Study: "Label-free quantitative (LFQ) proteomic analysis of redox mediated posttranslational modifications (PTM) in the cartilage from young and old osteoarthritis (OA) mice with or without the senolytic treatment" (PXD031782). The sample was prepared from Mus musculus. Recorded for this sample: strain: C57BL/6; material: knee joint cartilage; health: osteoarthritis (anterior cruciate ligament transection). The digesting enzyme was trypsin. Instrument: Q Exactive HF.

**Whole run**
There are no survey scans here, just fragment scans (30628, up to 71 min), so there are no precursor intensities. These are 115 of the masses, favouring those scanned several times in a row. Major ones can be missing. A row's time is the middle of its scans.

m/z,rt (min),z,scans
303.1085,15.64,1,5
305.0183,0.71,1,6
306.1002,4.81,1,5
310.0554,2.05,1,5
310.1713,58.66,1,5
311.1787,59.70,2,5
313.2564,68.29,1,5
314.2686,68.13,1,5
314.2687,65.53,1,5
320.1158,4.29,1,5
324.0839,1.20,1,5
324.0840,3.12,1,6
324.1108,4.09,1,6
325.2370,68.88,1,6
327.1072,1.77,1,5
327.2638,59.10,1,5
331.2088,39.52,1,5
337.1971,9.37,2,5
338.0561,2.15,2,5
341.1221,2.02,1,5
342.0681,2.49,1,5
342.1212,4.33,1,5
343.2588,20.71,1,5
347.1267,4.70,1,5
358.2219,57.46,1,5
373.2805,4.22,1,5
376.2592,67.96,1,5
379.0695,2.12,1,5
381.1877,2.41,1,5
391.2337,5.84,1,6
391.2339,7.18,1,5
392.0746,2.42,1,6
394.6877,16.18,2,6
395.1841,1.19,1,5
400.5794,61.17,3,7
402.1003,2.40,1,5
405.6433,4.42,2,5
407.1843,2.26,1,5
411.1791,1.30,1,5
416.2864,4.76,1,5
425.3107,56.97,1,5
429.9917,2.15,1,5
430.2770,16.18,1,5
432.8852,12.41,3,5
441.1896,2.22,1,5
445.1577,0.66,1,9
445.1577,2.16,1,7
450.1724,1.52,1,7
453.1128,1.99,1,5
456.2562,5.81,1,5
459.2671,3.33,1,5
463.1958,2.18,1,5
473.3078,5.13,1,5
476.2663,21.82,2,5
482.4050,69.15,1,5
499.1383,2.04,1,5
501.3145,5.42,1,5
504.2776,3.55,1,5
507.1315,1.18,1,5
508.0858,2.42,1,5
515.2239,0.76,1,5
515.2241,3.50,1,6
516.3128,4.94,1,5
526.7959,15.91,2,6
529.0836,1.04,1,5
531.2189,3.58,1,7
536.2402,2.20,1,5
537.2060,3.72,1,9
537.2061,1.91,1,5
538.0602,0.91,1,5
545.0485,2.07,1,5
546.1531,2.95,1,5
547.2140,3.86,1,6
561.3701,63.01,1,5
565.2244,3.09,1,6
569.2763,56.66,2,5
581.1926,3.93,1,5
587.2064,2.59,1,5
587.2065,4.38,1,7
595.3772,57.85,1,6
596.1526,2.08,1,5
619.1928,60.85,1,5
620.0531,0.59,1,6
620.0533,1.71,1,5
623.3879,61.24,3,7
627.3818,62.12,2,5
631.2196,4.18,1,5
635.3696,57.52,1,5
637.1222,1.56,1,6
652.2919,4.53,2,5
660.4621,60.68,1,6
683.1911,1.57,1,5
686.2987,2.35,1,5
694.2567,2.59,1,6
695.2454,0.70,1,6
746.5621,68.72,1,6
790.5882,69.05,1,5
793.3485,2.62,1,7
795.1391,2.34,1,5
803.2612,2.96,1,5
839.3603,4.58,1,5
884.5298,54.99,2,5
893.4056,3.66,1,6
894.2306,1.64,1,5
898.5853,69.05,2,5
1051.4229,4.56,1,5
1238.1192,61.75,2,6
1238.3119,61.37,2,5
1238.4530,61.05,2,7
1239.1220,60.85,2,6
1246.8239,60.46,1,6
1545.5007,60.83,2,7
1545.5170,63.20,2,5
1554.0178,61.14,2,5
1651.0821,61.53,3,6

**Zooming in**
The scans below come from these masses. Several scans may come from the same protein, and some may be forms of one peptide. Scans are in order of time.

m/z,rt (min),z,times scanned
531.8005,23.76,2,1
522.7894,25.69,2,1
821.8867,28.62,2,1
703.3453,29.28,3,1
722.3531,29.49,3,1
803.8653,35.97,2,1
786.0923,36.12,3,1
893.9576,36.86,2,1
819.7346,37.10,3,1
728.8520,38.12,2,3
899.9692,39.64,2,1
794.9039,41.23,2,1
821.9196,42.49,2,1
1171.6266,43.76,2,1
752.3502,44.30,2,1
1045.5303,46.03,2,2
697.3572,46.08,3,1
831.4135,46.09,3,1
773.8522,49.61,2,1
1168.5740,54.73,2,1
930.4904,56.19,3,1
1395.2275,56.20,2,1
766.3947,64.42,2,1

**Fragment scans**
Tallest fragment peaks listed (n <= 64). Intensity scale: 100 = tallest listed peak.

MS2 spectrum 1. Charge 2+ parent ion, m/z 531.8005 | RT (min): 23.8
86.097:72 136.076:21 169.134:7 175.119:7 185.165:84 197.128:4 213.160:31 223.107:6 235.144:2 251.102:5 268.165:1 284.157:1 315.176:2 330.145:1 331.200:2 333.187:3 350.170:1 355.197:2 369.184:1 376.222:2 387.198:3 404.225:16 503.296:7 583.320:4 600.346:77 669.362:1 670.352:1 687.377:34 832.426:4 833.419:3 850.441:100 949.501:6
Ions assigned:
175.119,y1
333.187,y3
404.225,y4
503.296,y5
600.346,y6
687.377,y7
850.441,y8
949.501,y9
213.160,b2
376.222,b3
315.176,y3-H2O
387.198,y4-NH3
583.320,y6-NH3
669.362,y7-H2O
670.352,y7-NH3
832.426,y8-H2O
833.419,y8-NH3
185.165,a2
169.134,internal-PV-CO
197.128,internal-PV
223.107,internal-YS-CO
251.102,internal-YS
268.165,internal-PVA
350.170,internal-VYS
355.197,internal-SPVA
86.097,L/I immonium
136.076,Y immonium
Proposed sequence: IVYSPVAGTR [very strong, 99%]
Source protein: Collagen alpha-1(XII) chain (Col12a1, Q60847)

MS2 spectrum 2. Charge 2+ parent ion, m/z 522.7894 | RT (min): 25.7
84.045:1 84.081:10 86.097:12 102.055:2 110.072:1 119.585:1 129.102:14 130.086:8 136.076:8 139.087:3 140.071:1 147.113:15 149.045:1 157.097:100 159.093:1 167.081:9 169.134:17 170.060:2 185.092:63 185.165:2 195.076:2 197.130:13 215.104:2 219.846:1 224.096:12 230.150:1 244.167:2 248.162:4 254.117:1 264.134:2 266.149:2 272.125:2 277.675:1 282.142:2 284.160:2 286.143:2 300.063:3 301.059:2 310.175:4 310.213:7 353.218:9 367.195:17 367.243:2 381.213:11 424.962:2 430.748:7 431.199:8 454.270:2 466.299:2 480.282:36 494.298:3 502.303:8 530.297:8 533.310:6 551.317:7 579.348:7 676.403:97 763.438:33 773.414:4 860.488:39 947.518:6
Ions assigned:
147.113,y1
310.175,y2
367.195,y3
480.282,y4
579.348,y5
676.403,y6
763.438,y7
860.488,y8
430.748,y8^2
947.518,y9
185.092,b2
282.142,b3
129.102,y1-H2O
130.086,y1-NH3
167.081,b2-H2O
264.134,b3-H2O
157.097,a2
169.134,internal-PV-CO
197.130,internal-PV
266.149,internal-SPV-H2O
272.125,internal-SPS
284.160,internal-SPV
310.213,internal-PVL
381.213,internal-PSPV
494.298,internal-PSPVL
530.297,internal-PVLGY
551.317,internal-PSPVLG
84.081,K-NH3 immonium
86.097,L/I immonium
136.076,Y immonium
Proposed sequence: PSPSPVLGYK [very strong, 99%]
Source protein: Collagen alpha-1(XII) chain (Col12a1, Q60847)

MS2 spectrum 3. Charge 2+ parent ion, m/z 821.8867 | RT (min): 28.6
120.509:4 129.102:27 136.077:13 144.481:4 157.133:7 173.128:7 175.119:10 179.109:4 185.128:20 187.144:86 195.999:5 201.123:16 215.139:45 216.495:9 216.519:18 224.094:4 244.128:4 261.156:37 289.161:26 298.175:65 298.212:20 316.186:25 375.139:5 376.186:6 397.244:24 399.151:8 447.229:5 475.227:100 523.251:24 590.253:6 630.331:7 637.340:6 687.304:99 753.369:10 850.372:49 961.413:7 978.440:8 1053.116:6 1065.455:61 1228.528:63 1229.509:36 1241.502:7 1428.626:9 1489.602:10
Ions assigned:
175.119,y1
289.161,y3
475.227,y5
590.253,y6
687.304,y7
850.372,y8
978.440,y9
1065.455,y10
1228.528,y11
1428.626,y13
215.139,b2
316.186,b3
961.413,y9-NH3
298.175,b3-H2O
397.244,b4-H2O
187.144,a2
173.128,internal-TV-CO
201.123,internal-TV
399.151,internal-PDGE
136.077,Y immonium
Proposed sequence: TITVYSQYPDGEGGR [very strong, 99%]
Source protein: Collagen alpha-1(XII) chain (Col12a1, Q60847)

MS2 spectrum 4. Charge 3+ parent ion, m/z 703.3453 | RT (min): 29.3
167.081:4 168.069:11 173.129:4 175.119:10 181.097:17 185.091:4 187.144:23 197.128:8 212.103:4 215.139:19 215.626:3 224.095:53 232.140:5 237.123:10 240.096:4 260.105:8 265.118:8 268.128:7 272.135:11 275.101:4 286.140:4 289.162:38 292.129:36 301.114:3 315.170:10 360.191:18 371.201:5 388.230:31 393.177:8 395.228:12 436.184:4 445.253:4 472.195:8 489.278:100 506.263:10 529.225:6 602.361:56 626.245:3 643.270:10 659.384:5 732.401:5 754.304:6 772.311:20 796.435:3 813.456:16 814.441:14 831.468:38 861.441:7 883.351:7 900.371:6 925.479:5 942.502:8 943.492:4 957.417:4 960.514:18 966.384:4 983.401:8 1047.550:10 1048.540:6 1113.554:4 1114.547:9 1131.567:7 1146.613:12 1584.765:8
Ions assigned:
175.119,y1
232.140,y2
289.162,y3
388.230,y4
489.278,y5
602.361,y6
831.468,y8
960.514,y9
1131.567,y11
215.139,b2
506.263,b4
272.135,y3-NH3
371.201,y4-NH3
813.456,y8-H2O
814.441,y8-NH3
942.502,y9-H2O
943.492,y9-NH3
1113.554,y11-H2O
1114.547,y11-NH3
1584.765,y16-H2O
197.128,b2-H2O
360.191,b3-H2O
187.144,a2
167.081,internal-PS-H2O
185.091,internal-PS
237.123,internal-TY-CO
265.118,internal-TY
268.128,internal-PST-H2O
286.140,internal-PST
292.129,internal-YQ
301.114,internal-EGN
393.177,internal-TYQ
529.225,internal-PSTGEG
Proposed sequence: ITYQPSTGEGNEQTITVGGR [very strong, 99%]
Source protein: Collagen alpha-1(XII) chain (Col12a1, Q60847)

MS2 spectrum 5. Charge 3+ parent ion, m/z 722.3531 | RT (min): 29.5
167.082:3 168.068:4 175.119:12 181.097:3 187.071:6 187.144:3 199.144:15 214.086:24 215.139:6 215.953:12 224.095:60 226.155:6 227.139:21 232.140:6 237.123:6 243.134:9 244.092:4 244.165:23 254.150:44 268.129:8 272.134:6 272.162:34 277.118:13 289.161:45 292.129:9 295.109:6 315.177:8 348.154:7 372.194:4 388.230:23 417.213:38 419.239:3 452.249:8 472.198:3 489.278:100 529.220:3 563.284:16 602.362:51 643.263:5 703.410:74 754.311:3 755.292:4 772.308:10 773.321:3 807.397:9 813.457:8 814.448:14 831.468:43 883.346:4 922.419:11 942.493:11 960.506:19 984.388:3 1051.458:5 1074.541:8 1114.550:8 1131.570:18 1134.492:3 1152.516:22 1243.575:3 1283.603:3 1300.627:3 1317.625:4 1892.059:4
Compared with scan 4, the neutral mass is about 57.02 Da heavier. The peaks in common include that scan's y2, y3, y4, y5, y6, y8, y9 and y11. Moved by the same mass: scan 4's b2 to 272.162, b4 to 563.284.
Ions assigned:
175.119,y1
232.140,y2
289.161,y3
388.230,y4
489.278,y5
602.362,y6
703.410,y7
831.468,y8
960.506,y9
1131.570,y11
272.162,b2
563.284,b4
272.134,y3-NH3
813.457,y8-H2O
814.448,y8-NH3
942.493,y9-H2O
1114.550,y11-NH3
254.150,b2-H2O
417.213,b3-H2O
244.165,a2
187.071,internal-GE
187.144,internal-TI-CO
215.139,internal-TI
244.092,internal-NE
292.129,internal-YQ
Proposed sequence: [+57.0215]-ITYQPSTGEGNEQTITVGGR [moderate, 75%]
Source protein: Collagen alpha-1(XII) chain (Col12a1, Q60847), if the peptide is right

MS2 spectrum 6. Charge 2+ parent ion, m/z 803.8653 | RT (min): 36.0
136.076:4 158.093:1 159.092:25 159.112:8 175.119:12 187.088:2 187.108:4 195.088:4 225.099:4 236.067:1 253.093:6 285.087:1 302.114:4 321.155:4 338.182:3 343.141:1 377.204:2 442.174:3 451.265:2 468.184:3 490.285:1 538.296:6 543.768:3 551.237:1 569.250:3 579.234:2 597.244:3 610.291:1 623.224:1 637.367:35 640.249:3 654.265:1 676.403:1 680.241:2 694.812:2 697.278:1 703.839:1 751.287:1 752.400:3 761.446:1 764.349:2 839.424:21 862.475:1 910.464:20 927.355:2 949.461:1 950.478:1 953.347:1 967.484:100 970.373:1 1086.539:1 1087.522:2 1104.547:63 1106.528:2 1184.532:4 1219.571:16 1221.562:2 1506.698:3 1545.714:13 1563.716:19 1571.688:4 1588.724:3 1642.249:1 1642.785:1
Ions assigned:
175.119,y1
338.182,y2
451.265,y3
538.296,y4
637.367,y5
752.400,y6
839.424,y7
910.464,y8
967.484,y9
1104.547,y10
1219.571,y11
610.291,y11^2
1506.698,y13
640.249,b5
697.278,b6
970.373,b9
158.093,y1-NH3
321.155,y2-NH3
1086.539,y10-H2O
1087.522,y10-NH3
543.768,y10-H2O^2
694.812,y12-NH3^2
159.112,internal-VS-CO
187.108,internal-VS
195.088,internal-HG
225.099,internal-DH-CO
253.093,internal-DH
302.114,internal-WD
136.076,Y immonium
159.092,W immonium
Proposed sequence: [+43.0058]-GTWDHGASDVSLYR [strong, 90%]
Source protein: Collagen alpha-1(XII) chain (Col12a1, Q60847)

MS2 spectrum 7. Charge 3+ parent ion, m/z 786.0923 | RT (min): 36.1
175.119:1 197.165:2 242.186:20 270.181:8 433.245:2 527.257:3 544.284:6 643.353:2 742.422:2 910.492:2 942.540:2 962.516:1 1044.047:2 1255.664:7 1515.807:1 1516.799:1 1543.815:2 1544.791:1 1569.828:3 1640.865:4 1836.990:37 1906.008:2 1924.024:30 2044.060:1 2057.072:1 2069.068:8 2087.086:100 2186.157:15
Ions assigned: nothing assigned
Proposed sequence: no confident match

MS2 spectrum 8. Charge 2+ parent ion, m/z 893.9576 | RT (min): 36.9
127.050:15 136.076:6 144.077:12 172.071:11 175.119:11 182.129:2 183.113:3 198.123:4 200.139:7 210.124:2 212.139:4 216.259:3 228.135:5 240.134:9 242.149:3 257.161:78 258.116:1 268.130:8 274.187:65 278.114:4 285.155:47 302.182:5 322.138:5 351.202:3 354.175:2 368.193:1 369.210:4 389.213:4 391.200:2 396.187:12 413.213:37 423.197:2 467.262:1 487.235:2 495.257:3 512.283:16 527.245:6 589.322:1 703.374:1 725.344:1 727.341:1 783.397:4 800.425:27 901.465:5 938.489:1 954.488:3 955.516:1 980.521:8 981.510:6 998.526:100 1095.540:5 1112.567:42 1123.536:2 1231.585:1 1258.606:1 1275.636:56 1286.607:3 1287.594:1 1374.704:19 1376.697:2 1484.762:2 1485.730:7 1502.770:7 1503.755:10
Ions assigned:
175.119,y1
274.187,y2
389.213,y3
703.374,y6
800.425,y7
901.465,y8
998.526,y9
1112.567,y10
1275.636,y11
1374.704,y12
1502.770,y13
172.071,b1
285.155,b2
413.213,b3
512.283,b4
783.397,y7-NH3
980.521,y9-H2O
981.510,y9-NH3
1095.540,y10-NH3
1258.606,y11-NH3
1484.762,y13-H2O
1485.730,y13-NH3
268.130,b2-NH3
396.187,b3-NH3
495.257,b4-NH3
144.077,a1
257.161,a2
200.139,internal-QV-CO
228.135,internal-QV
242.149,internal-IQ
278.114,internal-YN
391.200,internal-QVY
527.245,internal-PNSLD
136.076,Y immonium
Proposed sequence: [+57.0215]-NIQVYNPTPNSLDVR [strong, 85%]
Source protein: Collagen alpha-1(XII) chain (Col12a1, Q60847)

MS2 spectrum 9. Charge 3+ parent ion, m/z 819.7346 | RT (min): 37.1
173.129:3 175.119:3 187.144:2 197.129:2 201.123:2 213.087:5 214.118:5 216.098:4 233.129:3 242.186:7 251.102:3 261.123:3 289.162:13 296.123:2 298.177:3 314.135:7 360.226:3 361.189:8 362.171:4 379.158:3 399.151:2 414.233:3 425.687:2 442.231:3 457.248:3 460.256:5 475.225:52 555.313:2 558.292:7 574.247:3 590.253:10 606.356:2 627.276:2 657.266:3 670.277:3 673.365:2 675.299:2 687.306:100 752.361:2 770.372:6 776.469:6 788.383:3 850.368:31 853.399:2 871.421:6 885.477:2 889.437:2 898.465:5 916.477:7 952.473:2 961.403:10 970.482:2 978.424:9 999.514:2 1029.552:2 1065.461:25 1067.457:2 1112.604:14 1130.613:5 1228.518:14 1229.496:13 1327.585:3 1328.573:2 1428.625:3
Compared with scan 3, the neutral mass is about 814.42 Da heavier. Shared peaks include that scan's y5, y6, y7, y8, y9, y10, y11 and y13. Moved by the same mass: scan 3's b2 to 1029.552 (b9 here), b3 to 1130.613 (b10 here).
Ions assigned:
175.119,y1
289.162,y3
475.225,y5
590.253,y6
687.306,y7
850.368,y8
425.687,y8^2
978.424,y9
1065.461,y10
1228.518,y11
1327.585,y12
1428.625,y13
242.186,b2
555.313,b5
916.477,b8
1029.552,b9
1130.613,b10
670.277,y7-NH3
961.403,y9-NH3
898.465,b8-H2O
1112.604,b10-H2O
173.129,internal-TV-CO
201.123,internal-TV
213.087,internal-PD
216.098,internal-SQ
233.129,internal-PY-CO
251.102,internal-YS
261.123,internal-PY
296.123,internal-PDT-H2O
314.135,internal-PDT
362.171,internal-TPY
379.158,internal-YSQ
399.151,internal-PDGE
442.231,internal-KPDT
574.247,internal-PDTPY
675.299,internal-PDTPYT
Proposed sequence: LKPDTPYTITVYSQYPDGEGGR [very strong, 99%]
Source protein: Collagen alpha-1(XII) chain (Col12a1, Q60847)

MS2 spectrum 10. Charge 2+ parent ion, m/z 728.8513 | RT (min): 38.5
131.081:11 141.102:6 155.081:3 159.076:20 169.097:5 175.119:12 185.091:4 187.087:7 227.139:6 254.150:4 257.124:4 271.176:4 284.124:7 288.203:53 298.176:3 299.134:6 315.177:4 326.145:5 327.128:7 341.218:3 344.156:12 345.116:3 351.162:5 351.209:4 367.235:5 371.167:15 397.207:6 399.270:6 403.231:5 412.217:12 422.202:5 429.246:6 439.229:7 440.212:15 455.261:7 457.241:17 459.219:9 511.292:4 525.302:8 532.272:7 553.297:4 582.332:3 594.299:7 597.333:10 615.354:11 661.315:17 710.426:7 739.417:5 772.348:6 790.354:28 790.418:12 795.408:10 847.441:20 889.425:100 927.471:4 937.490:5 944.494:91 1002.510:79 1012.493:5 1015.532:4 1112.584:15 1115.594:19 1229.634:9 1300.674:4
Ions assigned:
175.119,y1
594.299,y4
790.418,y6
847.441,y7
944.494,y8
1015.532,y9
1112.584,y10
345.116,b2
927.471,y8-NH3
254.150,internal-GPV
284.124,internal-DPA
Proposed sequence: [+43.0058]-WDPAPGPVQQYR [strong, 85%]
Source protein: Collagen alpha-1(XII) chain (Col12a1, Q60847)

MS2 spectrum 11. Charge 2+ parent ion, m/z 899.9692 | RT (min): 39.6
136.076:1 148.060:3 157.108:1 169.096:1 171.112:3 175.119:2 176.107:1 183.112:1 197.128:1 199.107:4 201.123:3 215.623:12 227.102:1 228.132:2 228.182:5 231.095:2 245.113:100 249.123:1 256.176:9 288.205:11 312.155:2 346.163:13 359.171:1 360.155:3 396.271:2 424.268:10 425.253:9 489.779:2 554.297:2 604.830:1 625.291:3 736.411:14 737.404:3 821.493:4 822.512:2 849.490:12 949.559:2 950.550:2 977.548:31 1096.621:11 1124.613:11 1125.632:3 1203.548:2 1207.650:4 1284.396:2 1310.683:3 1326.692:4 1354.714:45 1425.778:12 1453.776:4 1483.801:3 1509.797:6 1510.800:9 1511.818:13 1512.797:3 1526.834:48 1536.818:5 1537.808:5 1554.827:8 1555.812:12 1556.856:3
Ions assigned:
148.060,y1
245.113,y2
346.163,y3
256.176,b2
424.268,b4
736.411,b7
849.490,b8
425.253,b8^2
977.548,b9
1124.613,b10
1354.714,b12
1453.776,b13
1554.827,b14
227.102,y2-H2O
554.297,b10-NH3^2
1207.650,b11-H2O
604.830,b11-NH3^2
1536.818,b14-H2O
1537.808,b14-NH3
228.182,a2
396.271,a4
821.493,a8
949.559,a9
1096.621,a10
1425.778,a13
1526.834,a14
169.096,internal-PA
171.112,internal-PT-CO
183.112,internal-VT-H2O
197.128,internal-VP
199.107,internal-PT
201.123,internal-VT
228.132,internal-NL
249.123,internal-FT
Proposed sequence: RVPAPTNLQFTEVTPE [very strong, 99%]
Source protein: Collagen alpha-1(XII) chain (Col12a1, Q60847)

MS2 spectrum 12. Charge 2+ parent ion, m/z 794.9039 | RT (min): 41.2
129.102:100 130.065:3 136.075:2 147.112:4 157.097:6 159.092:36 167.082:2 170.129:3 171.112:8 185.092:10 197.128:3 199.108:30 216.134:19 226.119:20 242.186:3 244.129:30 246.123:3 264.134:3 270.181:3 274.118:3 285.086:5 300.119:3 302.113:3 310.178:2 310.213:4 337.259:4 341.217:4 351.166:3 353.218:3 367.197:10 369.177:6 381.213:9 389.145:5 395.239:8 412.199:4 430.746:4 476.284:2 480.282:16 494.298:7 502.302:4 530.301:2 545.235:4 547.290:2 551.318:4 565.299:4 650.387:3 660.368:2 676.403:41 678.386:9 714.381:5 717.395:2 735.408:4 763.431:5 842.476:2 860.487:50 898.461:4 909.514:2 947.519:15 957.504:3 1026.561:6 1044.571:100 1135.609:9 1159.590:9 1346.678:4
Relative to scan 2, the neutral mass is about 544.23 Da heavier. Shared peaks include that scan's y2, y3, y4, y6, y7, y8, y8^2 and y9.
Ions assigned:
147.112,y1
310.178,y2
367.197,y3
480.282,y4
676.403,y6
763.431,y7
860.487,y8
430.746,y8^2
947.519,y9
1044.571,y10
1159.590,y11
157.097,b1
244.129,b2
545.235,b4
842.476,y8-H2O
1026.561,y10-H2O
226.119,b2-H2O
412.199,b3-H2O
129.102,a1
216.134,a2
167.082,internal-PS-H2O
171.112,internal-LG
185.092,internal-PS
197.128,internal-PV
246.123,internal-SW-CO
270.181,internal-VLG
274.118,internal-SW
300.119,internal-DPS
302.113,internal-WD
310.213,internal-PVL
369.177,internal-PSPS
381.213,internal-PSPV
389.145,internal-SWD
494.298,internal-PSPVL
530.301,internal-PVLGY
551.318,internal-PSPVLG
565.299,internal-PSPSPV
136.075,Y immonium
159.092,W immonium
Proposed sequence: [+57.0215]-VSWDPSPSPVLGYK [strong, 90%]
Source protein: Collagen alpha-1(XII) chain (Col12a1, Q60847)

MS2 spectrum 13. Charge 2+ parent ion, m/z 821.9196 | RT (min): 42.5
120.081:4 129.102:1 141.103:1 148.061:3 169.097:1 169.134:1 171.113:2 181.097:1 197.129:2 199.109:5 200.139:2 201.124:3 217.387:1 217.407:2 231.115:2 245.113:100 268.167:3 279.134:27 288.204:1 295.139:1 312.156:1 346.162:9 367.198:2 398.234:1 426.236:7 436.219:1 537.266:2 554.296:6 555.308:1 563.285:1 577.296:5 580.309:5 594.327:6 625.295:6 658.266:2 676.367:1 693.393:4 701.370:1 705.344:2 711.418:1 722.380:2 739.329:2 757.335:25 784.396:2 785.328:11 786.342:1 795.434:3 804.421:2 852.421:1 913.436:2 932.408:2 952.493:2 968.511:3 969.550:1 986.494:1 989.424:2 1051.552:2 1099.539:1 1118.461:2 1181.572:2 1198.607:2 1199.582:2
Compared with scan 11, this peptide measures about 156.10 Da lighter. The peaks in common include that scan's y1, y2 and y3. Shifted by that mass: scan 11's b4 to 268.167 (b3 here), b7 to 580.309 (b6 here), b8 to 693.393 (b7 here), b10 to 968.511 (b9 here), b12 to 1198.607 (b11 here).
Ions assigned:
148.061,y1
245.113,y2
346.162,y3
197.129,b2
268.167,b3
580.309,b6
693.393,b7
968.511,b9
1198.607,b11
563.285,b6-NH3
676.367,b7-NH3
804.421,b8-NH3
1051.552,b10-H2O
169.134,a2
141.103,internal-PA-CO
169.097,internal-PA
171.113,internal-PT-CO
181.097,internal-PT-H2O
199.109,internal-PT
201.124,internal-VT
367.198,internal-PAPT
426.236,internal-PTNL
554.296,internal-PTNLQ
594.327,internal-PAPTNL
120.081,F immonium
Proposed sequence: VPAPTNLQFTEVTPE [very strong, 99%]
Source protein: Collagen alpha-1(XII) chain (Col12a1, Q60847)

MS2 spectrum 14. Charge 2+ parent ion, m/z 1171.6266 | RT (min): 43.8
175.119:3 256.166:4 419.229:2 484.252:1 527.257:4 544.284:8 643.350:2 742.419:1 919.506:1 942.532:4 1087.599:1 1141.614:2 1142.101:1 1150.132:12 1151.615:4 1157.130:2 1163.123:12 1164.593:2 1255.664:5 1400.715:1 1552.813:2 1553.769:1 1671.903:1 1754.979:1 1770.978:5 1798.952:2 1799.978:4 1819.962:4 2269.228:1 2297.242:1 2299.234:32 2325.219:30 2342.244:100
Ions assigned:
175.119,y1
544.284,y5
643.350,y6
742.419,y7
942.532,y9
1255.664,y12
256.166,b2
419.229,b3
1087.599,b10
1400.715,b13
1798.952,b17
527.257,y5-NH3
1552.813,y15-NH3
1819.962,y18-NH3
1770.978,a17
1163.123,precursor-NH3^2
2342.244,precursor
Proposed sequence: [+43.0058]-IVYSPVAGTRPSESIVVPGNTR [weak, 40%]
Source protein: Collagen alpha-1(XII) chain (Col12a1, Q60847), if the peptide is right

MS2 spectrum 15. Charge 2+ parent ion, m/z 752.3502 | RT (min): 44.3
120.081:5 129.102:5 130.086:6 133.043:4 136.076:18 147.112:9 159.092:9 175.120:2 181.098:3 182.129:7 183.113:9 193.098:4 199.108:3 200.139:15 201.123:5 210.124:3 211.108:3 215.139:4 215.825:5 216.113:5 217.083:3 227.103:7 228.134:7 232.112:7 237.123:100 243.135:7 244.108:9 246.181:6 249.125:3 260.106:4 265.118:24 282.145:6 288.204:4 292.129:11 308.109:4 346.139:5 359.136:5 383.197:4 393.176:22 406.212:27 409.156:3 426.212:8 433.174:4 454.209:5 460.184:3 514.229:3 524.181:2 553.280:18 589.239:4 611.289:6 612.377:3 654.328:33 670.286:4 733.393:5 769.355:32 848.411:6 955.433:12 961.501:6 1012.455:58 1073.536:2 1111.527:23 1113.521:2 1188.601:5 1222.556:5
Ions assigned:
147.112,y1
246.181,y2
406.212,y3
553.280,y4
654.328,y5
769.355,y6
955.433,y7
1012.455,y8
1111.527,y9
265.118,b2
393.176,b3
129.102,y1-H2O
130.086,y1-NH3
1222.556,y10-NH3
611.289,y10-H2O^2
237.123,a2
200.139,internal-QV-CO
216.113,internal-GW-CO
217.083,internal-DT
228.134,internal-QV
232.112,internal-C[+57.0215]V-CO
244.108,internal-GW
249.125,internal-TF
260.106,internal-C[+57.0215]V
292.129,internal-YQ
308.109,internal-FC[+57.0215]
359.136,internal-GWD
409.156,internal-TFC[+57.0215]
460.184,internal-GWDT
524.181,internal-DTFC[+57.0215]
120.081,F immonium
133.043,C(cam) immonium
136.076,Y immonium
159.092,W immonium
Proposed sequence: TYQVGWDTFC[+57.0215]VK [very strong, 99%]
Source protein: Collagen alpha-1(XII) chain (Col12a1, Q60847)

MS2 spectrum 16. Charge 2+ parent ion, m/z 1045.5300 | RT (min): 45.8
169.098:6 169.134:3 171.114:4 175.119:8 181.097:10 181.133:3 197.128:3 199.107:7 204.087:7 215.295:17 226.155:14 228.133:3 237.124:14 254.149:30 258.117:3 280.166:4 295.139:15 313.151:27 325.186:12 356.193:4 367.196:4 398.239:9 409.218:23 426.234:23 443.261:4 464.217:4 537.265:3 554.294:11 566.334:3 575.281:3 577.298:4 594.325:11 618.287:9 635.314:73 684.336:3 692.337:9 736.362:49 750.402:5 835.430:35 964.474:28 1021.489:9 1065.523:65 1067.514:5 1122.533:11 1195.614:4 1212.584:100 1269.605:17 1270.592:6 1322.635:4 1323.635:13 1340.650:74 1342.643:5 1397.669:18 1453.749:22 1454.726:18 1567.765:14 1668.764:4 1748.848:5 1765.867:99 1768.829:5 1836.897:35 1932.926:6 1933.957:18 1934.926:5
Ions assigned:
175.119,y1
409.218,y3
635.314,y5
736.362,y6
835.430,y7
964.474,y8
1065.523,y9
1212.584,y10
1340.650,y11
1453.749,y12
1567.765,y13
1765.867,y15
1836.897,y16
1933.957,y17
254.149,b2
325.186,b3
750.402,b7
618.287,y5-NH3
1322.635,y11-H2O
1323.635,y11-NH3
1748.848,y15-NH3
226.155,a2
169.098,internal-PA
171.114,internal-PT-CO
181.097,internal-PT-H2O
199.107,internal-PT
228.133,internal-NL
295.139,internal-PTN-H2O
313.151,internal-PTN
356.193,internal-NLQ
367.196,internal-PAPT
426.234,internal-PTNL
554.294,internal-PTNLQ
594.325,internal-PAPTNL
Proposed sequence: [+57.0215]-VPAPTNLQFTEVTPESFR [moderate, 80%]
Source protein: Collagen alpha-1(XII) chain (Col12a1, Q60847), if the peptide is right

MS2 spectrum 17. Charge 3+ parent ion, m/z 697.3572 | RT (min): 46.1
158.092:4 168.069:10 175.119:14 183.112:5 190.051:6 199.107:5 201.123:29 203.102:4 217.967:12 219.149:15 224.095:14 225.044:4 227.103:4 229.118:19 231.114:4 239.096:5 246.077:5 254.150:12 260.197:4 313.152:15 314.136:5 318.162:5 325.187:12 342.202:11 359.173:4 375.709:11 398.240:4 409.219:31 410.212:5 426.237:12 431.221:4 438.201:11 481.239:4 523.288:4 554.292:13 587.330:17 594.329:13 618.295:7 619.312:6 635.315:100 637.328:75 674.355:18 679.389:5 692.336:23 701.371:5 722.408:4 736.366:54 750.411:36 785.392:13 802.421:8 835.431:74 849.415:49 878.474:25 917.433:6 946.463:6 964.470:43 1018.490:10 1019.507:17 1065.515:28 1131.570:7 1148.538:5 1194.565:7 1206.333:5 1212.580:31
Ions assigned:
175.119,y1
409.219,y3
635.315,y5
318.162,y5^2
736.366,y6
835.431,y7
964.470,y8
1065.515,y9
1212.580,y10
254.150,b2
325.187,b3
523.288,b5
637.328,b6
750.411,b7
878.474,b8
158.092,y1-NH3
618.295,y5-NH3
946.463,y8-H2O
1194.565,y10-H2O
183.112,internal-VT-H2O
199.107,internal-PT
201.123,internal-VT
227.103,internal-PE
229.118,internal-EV
313.152,internal-PTN
314.136,internal-PES
426.237,internal-PTNL
481.239,internal-PAPTN
554.292,internal-PTNLQ
Proposed sequence: [+57.0215]-VPAPTNLQFTEVTPESFR [moderate, 75%]
Source protein: Collagen alpha-1(XII) chain (Col12a1, Q60847), if the peptide is right

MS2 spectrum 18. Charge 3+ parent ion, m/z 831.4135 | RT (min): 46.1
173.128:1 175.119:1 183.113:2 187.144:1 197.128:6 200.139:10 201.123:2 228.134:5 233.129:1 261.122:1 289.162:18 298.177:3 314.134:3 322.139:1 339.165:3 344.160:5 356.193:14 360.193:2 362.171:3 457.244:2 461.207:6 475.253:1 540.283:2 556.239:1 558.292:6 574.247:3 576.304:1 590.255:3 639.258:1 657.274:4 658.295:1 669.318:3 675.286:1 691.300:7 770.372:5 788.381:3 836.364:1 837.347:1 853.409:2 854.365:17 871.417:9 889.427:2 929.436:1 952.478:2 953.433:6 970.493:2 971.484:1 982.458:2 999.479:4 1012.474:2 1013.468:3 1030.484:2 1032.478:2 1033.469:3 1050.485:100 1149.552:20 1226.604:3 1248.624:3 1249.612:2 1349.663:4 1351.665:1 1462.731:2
Ions assigned:
175.119,y1
289.162,y3
461.207,y5
590.255,y6
691.300,y7
854.365,y8
953.433,y9
1050.485,y10
1149.552,y11
1248.624,y12
1349.663,y13
228.134,b2
356.193,b3
669.318,b6
929.436,b8
1030.484,b9
1032.478,y10-H2O
339.165,b3-NH3
1012.474,b9-H2O
1226.604,b11-H2O
200.139,a2
173.128,internal-TV-CO
183.113,internal-TV-H2O
197.128,internal-VP
201.123,internal-TV
233.129,internal-PY-CO
261.122,internal-PY
314.134,internal-PDT
344.160,internal-TPY-H2O
360.193,internal-PVY
362.171,internal-TPY
475.253,internal-PYTI
574.247,internal-PDTPY
576.304,internal-PYTIT
Proposed sequence: NLQPDTPYTITVVPVYTEGDGGR [very strong, 99%]
Source protein: Collagen alpha-1(XII) chain (Col12a1, Q60847)

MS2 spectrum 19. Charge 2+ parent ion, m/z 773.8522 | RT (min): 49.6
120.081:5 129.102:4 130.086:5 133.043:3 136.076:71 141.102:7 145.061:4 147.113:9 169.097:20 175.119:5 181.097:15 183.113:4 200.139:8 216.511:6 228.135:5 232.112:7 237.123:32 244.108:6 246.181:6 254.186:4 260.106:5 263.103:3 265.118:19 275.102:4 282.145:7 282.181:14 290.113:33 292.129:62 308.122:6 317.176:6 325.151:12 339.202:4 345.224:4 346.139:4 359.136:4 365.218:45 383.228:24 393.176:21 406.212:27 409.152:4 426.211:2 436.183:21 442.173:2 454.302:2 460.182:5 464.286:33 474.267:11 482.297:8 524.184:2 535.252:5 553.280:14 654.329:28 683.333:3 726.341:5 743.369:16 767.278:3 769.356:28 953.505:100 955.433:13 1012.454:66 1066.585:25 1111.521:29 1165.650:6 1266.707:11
Compared with scan 15, this peptide measures about 43.00 Da heavier. Shared peaks include that scan's y2, y3, y4, y5, y6, y7, y8 and y9. Moved by the same mass: that scan's b2 to 308.122, b3 to 436.183.
Ions assigned:
147.113,y1
246.181,y2
406.212,y3
553.280,y4
654.329,y5
769.356,y6
955.433,y7
1012.454,y8
1111.521,y9
145.061,b1
308.122,b2
436.183,b3
535.252,b4
129.102,y1-H2O
130.086,y1-NH3
290.113,b2-H2O
359.136,internal-GWD
409.152,internal-TFC[+57.0215]
460.182,internal-GWDT
524.184,internal-DTFC[+57.0215]
120.081,F immonium
133.043,C(cam) immonium
136.076,Y immonium
Proposed sequence: [+43.0058]-TYQVGWDTFC[+57.0215]VK [strong, 90%]
Source protein: Collagen alpha-1(XII) chain (Col12a1, Q60847)

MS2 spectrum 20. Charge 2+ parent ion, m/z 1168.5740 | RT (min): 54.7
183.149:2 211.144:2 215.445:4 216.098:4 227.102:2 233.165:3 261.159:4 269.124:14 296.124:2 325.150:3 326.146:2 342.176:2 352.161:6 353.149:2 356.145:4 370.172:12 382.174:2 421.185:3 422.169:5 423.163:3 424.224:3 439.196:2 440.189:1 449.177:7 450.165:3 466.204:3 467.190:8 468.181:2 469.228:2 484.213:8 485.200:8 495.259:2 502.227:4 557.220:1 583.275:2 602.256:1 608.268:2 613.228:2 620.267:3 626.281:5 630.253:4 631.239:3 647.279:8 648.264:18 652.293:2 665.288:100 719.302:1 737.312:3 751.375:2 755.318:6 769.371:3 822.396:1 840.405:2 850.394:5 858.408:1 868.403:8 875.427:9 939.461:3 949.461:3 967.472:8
Ions assigned:
296.124,y2
665.288,y6
875.427,y8
261.159,b2
424.224,b3
495.259,b4
647.279,y6-H2O
648.264,y6-NH3
233.165,a2
183.149,internal-PI-CO
211.144,internal-PI
216.098,internal-NT
227.102,internal-PE
269.124,internal-PGN
356.145,internal-PEE
370.172,internal-PGNT
382.174,internal-FYA
469.228,internal-PEEL
484.213,internal-PGNTN
Proposed sequence: LFYAPTSGGPEELVPIPGNTNY [strong, 85%]
Source protein: Collagen alpha-1(XII) chain (Col12a1, Q60847)

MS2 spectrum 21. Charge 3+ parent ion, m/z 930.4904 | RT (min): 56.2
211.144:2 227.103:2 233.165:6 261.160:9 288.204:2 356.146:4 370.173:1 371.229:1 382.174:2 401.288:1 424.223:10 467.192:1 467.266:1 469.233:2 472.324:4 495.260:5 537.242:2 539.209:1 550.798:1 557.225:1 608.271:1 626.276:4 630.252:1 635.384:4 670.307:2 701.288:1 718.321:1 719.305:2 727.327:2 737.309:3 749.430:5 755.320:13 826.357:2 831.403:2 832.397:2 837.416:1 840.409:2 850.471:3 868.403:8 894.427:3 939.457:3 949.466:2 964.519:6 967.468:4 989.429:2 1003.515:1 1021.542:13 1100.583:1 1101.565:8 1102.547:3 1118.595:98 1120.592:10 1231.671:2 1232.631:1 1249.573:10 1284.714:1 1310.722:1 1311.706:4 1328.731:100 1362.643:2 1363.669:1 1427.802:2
Relative to scan 20, this peptide measures about 453.32 Da heavier. Shared peaks include that scan's b2, b3 and b4. Shifted by that mass: scan 20's y2 to 749.430 (y6 here), y6 to 1118.595 (y10 here), y8 to 1328.731 (y12 here).
Ions assigned:
288.204,y2
401.288,y3
472.324,y4
635.384,y5
749.430,y6
850.471,y7
964.519,y8
1021.542,y9
1118.595,y10
1231.671,y11
1328.731,y12
1427.802,y13
261.160,b2
424.223,b3
495.260,b4
837.416,b8
894.427,b9
1249.573,b12
1100.583,y10-H2O
1101.565,y10-NH3
550.798,y10-H2O^2
1310.722,y12-H2O
1311.706,y12-NH3
233.165,a2
467.266,a4
211.144,internal-PI
227.103,internal-PE
356.146,internal-PEE
370.173,internal-PGNT
382.174,internal-FYA
469.233,internal-PEEL
Proposed sequence: LFYAPTSGGPEELVPIPGNTNYAILR [very strong, 99%]
Source protein: Collagen alpha-1(XII) chain (Col12a1, Q60847)

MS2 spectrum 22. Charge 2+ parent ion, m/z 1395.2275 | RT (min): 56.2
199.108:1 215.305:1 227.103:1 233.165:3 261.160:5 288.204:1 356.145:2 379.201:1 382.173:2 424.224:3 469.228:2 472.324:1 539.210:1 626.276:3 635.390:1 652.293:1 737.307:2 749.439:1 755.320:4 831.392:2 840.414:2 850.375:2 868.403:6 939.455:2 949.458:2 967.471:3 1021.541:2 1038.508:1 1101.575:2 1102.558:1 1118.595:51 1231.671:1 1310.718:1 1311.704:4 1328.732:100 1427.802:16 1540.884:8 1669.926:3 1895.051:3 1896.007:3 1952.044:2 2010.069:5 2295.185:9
The same neutral mass as scan 21, in a different charge state and at about the same time. The peaks in common include that scan's y2, y4, y5, y9, y10, y11, y12 and y13.
Ions assigned:
288.204,y2
472.324,y4
635.390,y5
1021.541,y9
1118.595,y10
1231.671,y11
1328.732,y12
1427.802,y13
1540.884,y14
1669.926,y15
1896.007,y17
2010.069,y19
2295.185,y22
261.160,b2
424.224,b3
1101.575,y10-NH3
1310.718,y12-H2O
1311.704,y12-NH3
233.165,a2
199.108,internal-PT
227.103,internal-PE
356.145,internal-PEE
382.173,internal-FYA
469.228,internal-PEEL
Proposed sequence: LFYAPTSGGPEELVPIPGNTNYAILR [very strong, 99%]
Source protein: Collagen alpha-1(XII) chain (Col12a1, Q60847)

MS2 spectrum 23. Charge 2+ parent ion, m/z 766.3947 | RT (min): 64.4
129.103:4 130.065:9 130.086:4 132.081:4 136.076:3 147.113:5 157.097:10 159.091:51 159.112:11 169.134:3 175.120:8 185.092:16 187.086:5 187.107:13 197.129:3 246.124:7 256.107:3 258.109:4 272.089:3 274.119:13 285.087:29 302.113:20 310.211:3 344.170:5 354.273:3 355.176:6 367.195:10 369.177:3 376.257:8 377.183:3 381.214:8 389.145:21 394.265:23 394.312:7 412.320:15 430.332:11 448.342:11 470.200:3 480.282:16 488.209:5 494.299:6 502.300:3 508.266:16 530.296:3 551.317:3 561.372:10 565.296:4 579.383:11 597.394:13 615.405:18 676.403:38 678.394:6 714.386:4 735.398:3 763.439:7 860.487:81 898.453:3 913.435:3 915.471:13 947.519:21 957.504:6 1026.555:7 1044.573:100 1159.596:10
Relative to scan 12, this peptide measures about 57.02 Da lighter. Recurring here: that scan's y3, y4, y6, y7, y8, y9, y10 and y11. Shifted by that mass: that scan's b2 to 187.107, b4 to 488.209.
Ions assigned:
147.113,y1
367.195,y3
480.282,y4
676.403,y6
763.439,y7
860.487,y8
947.519,y9
1044.573,y10
1159.596,y11
187.107,b2
488.209,b4
129.103,y1-H2O
130.086,y1-NH3
1026.555,y10-H2O
355.176,b3-H2O
470.200,b4-H2O
159.112,a2
157.097,internal-PS-CO
169.134,internal-PV-CO
185.092,internal-PS
197.129,internal-PV
246.124,internal-SW-CO
256.107,internal-SW-H2O
274.119,internal-SW
302.113,internal-WD
310.211,internal-PVL
369.177,internal-PSPS
381.214,internal-PSPV
389.145,internal-SWD
494.299,internal-PSPVL
530.296,internal-PVLGY
551.317,internal-PSPVLG
565.296,internal-PSPSPV
136.076,Y immonium
159.091,W immonium
Proposed sequence: VSWDPSPSPVLGYK [very strong, 99%]
Source protein: Collagen alpha-1(XII) chain (Col12a1, Q60847)

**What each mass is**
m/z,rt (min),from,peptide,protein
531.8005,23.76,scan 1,IVYSPVAGTR,Col12a1
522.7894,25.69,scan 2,PSPSPVLGYK,Col12a1
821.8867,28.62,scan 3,TITVYSQYPDGEGGR,Col12a1
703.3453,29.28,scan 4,ITYQPSTGEGNEQTITVGGR,Col12a1
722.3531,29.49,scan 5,[+57.0215]-ITYQPSTGEGNEQTITVGGR (uncertain),"Col12a1, if the peptide is right"
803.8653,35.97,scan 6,[+43.0058]-GTWDHGASDVSLYR,Col12a1
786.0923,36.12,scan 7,no label,-
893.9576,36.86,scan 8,[+57.0215]-NIQVYNPTPNSLDVR,Col12a1
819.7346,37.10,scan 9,LKPDTPYTITVYSQYPDGEGGR,Col12a1
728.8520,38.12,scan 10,[+43.0058]-WDPAPGPVQQYR,Col12a1
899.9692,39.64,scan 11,RVPAPTNLQFTEVTPE,Col12a1
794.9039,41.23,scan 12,[+57.0215]-VSWDPSPSPVLGYK,Col12a1
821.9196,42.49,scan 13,VPAPTNLQFTEVTPE,Col12a1
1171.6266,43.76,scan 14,[+43.0058]-IVYSPVAGTRPSESIVVPGNTR (only a guess),"Col12a1, if the peptide is right"
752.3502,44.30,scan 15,TYQVGWDTFC[+57.0215]VK,Col12a1
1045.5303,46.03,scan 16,[+57.0215]-VPAPTNLQFTEVTPESFR (uncertain),"Col12a1, if the peptide is right"
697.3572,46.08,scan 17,[+57.0215]-VPAPTNLQFTEVTPESFR (uncertain),"Col12a1, if the peptide is right"
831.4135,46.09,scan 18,NLQPDTPYTITVVPVYTEGDGGR,Col12a1
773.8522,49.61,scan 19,[+43.0058]-TYQVGWDTFC[+57.0215]VK,Col12a1
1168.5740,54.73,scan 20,LFYAPTSGGPEELVPIPGNTNY,Col12a1
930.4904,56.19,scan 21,LFYAPTSGGPEELVPIPGNTNYAILR,Col12a1
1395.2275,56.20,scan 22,LFYAPTSGGPEELVPIPGNTNYAILR,Col12a1
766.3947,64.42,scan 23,VSWDPSPSPVLGYK,Col12a1

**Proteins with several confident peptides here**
- Scans 1, 2, 3, 4, 6, 8, 9, 10, 11, 12, 13, 15, 18, 19, 20, 21, 22 and 23: 15 peptides of Collagen alpha-1(XII) chain (Col12a1, Q60847). These scans cover residues 1654-1669, 1673-1686, 1787-1806, 1815-1836, 1878-1926, 1941-1977, 2136-2149 and 2214-2225 of its 3120 residues. Scans 5, 14, 16 and 17 may belong here too.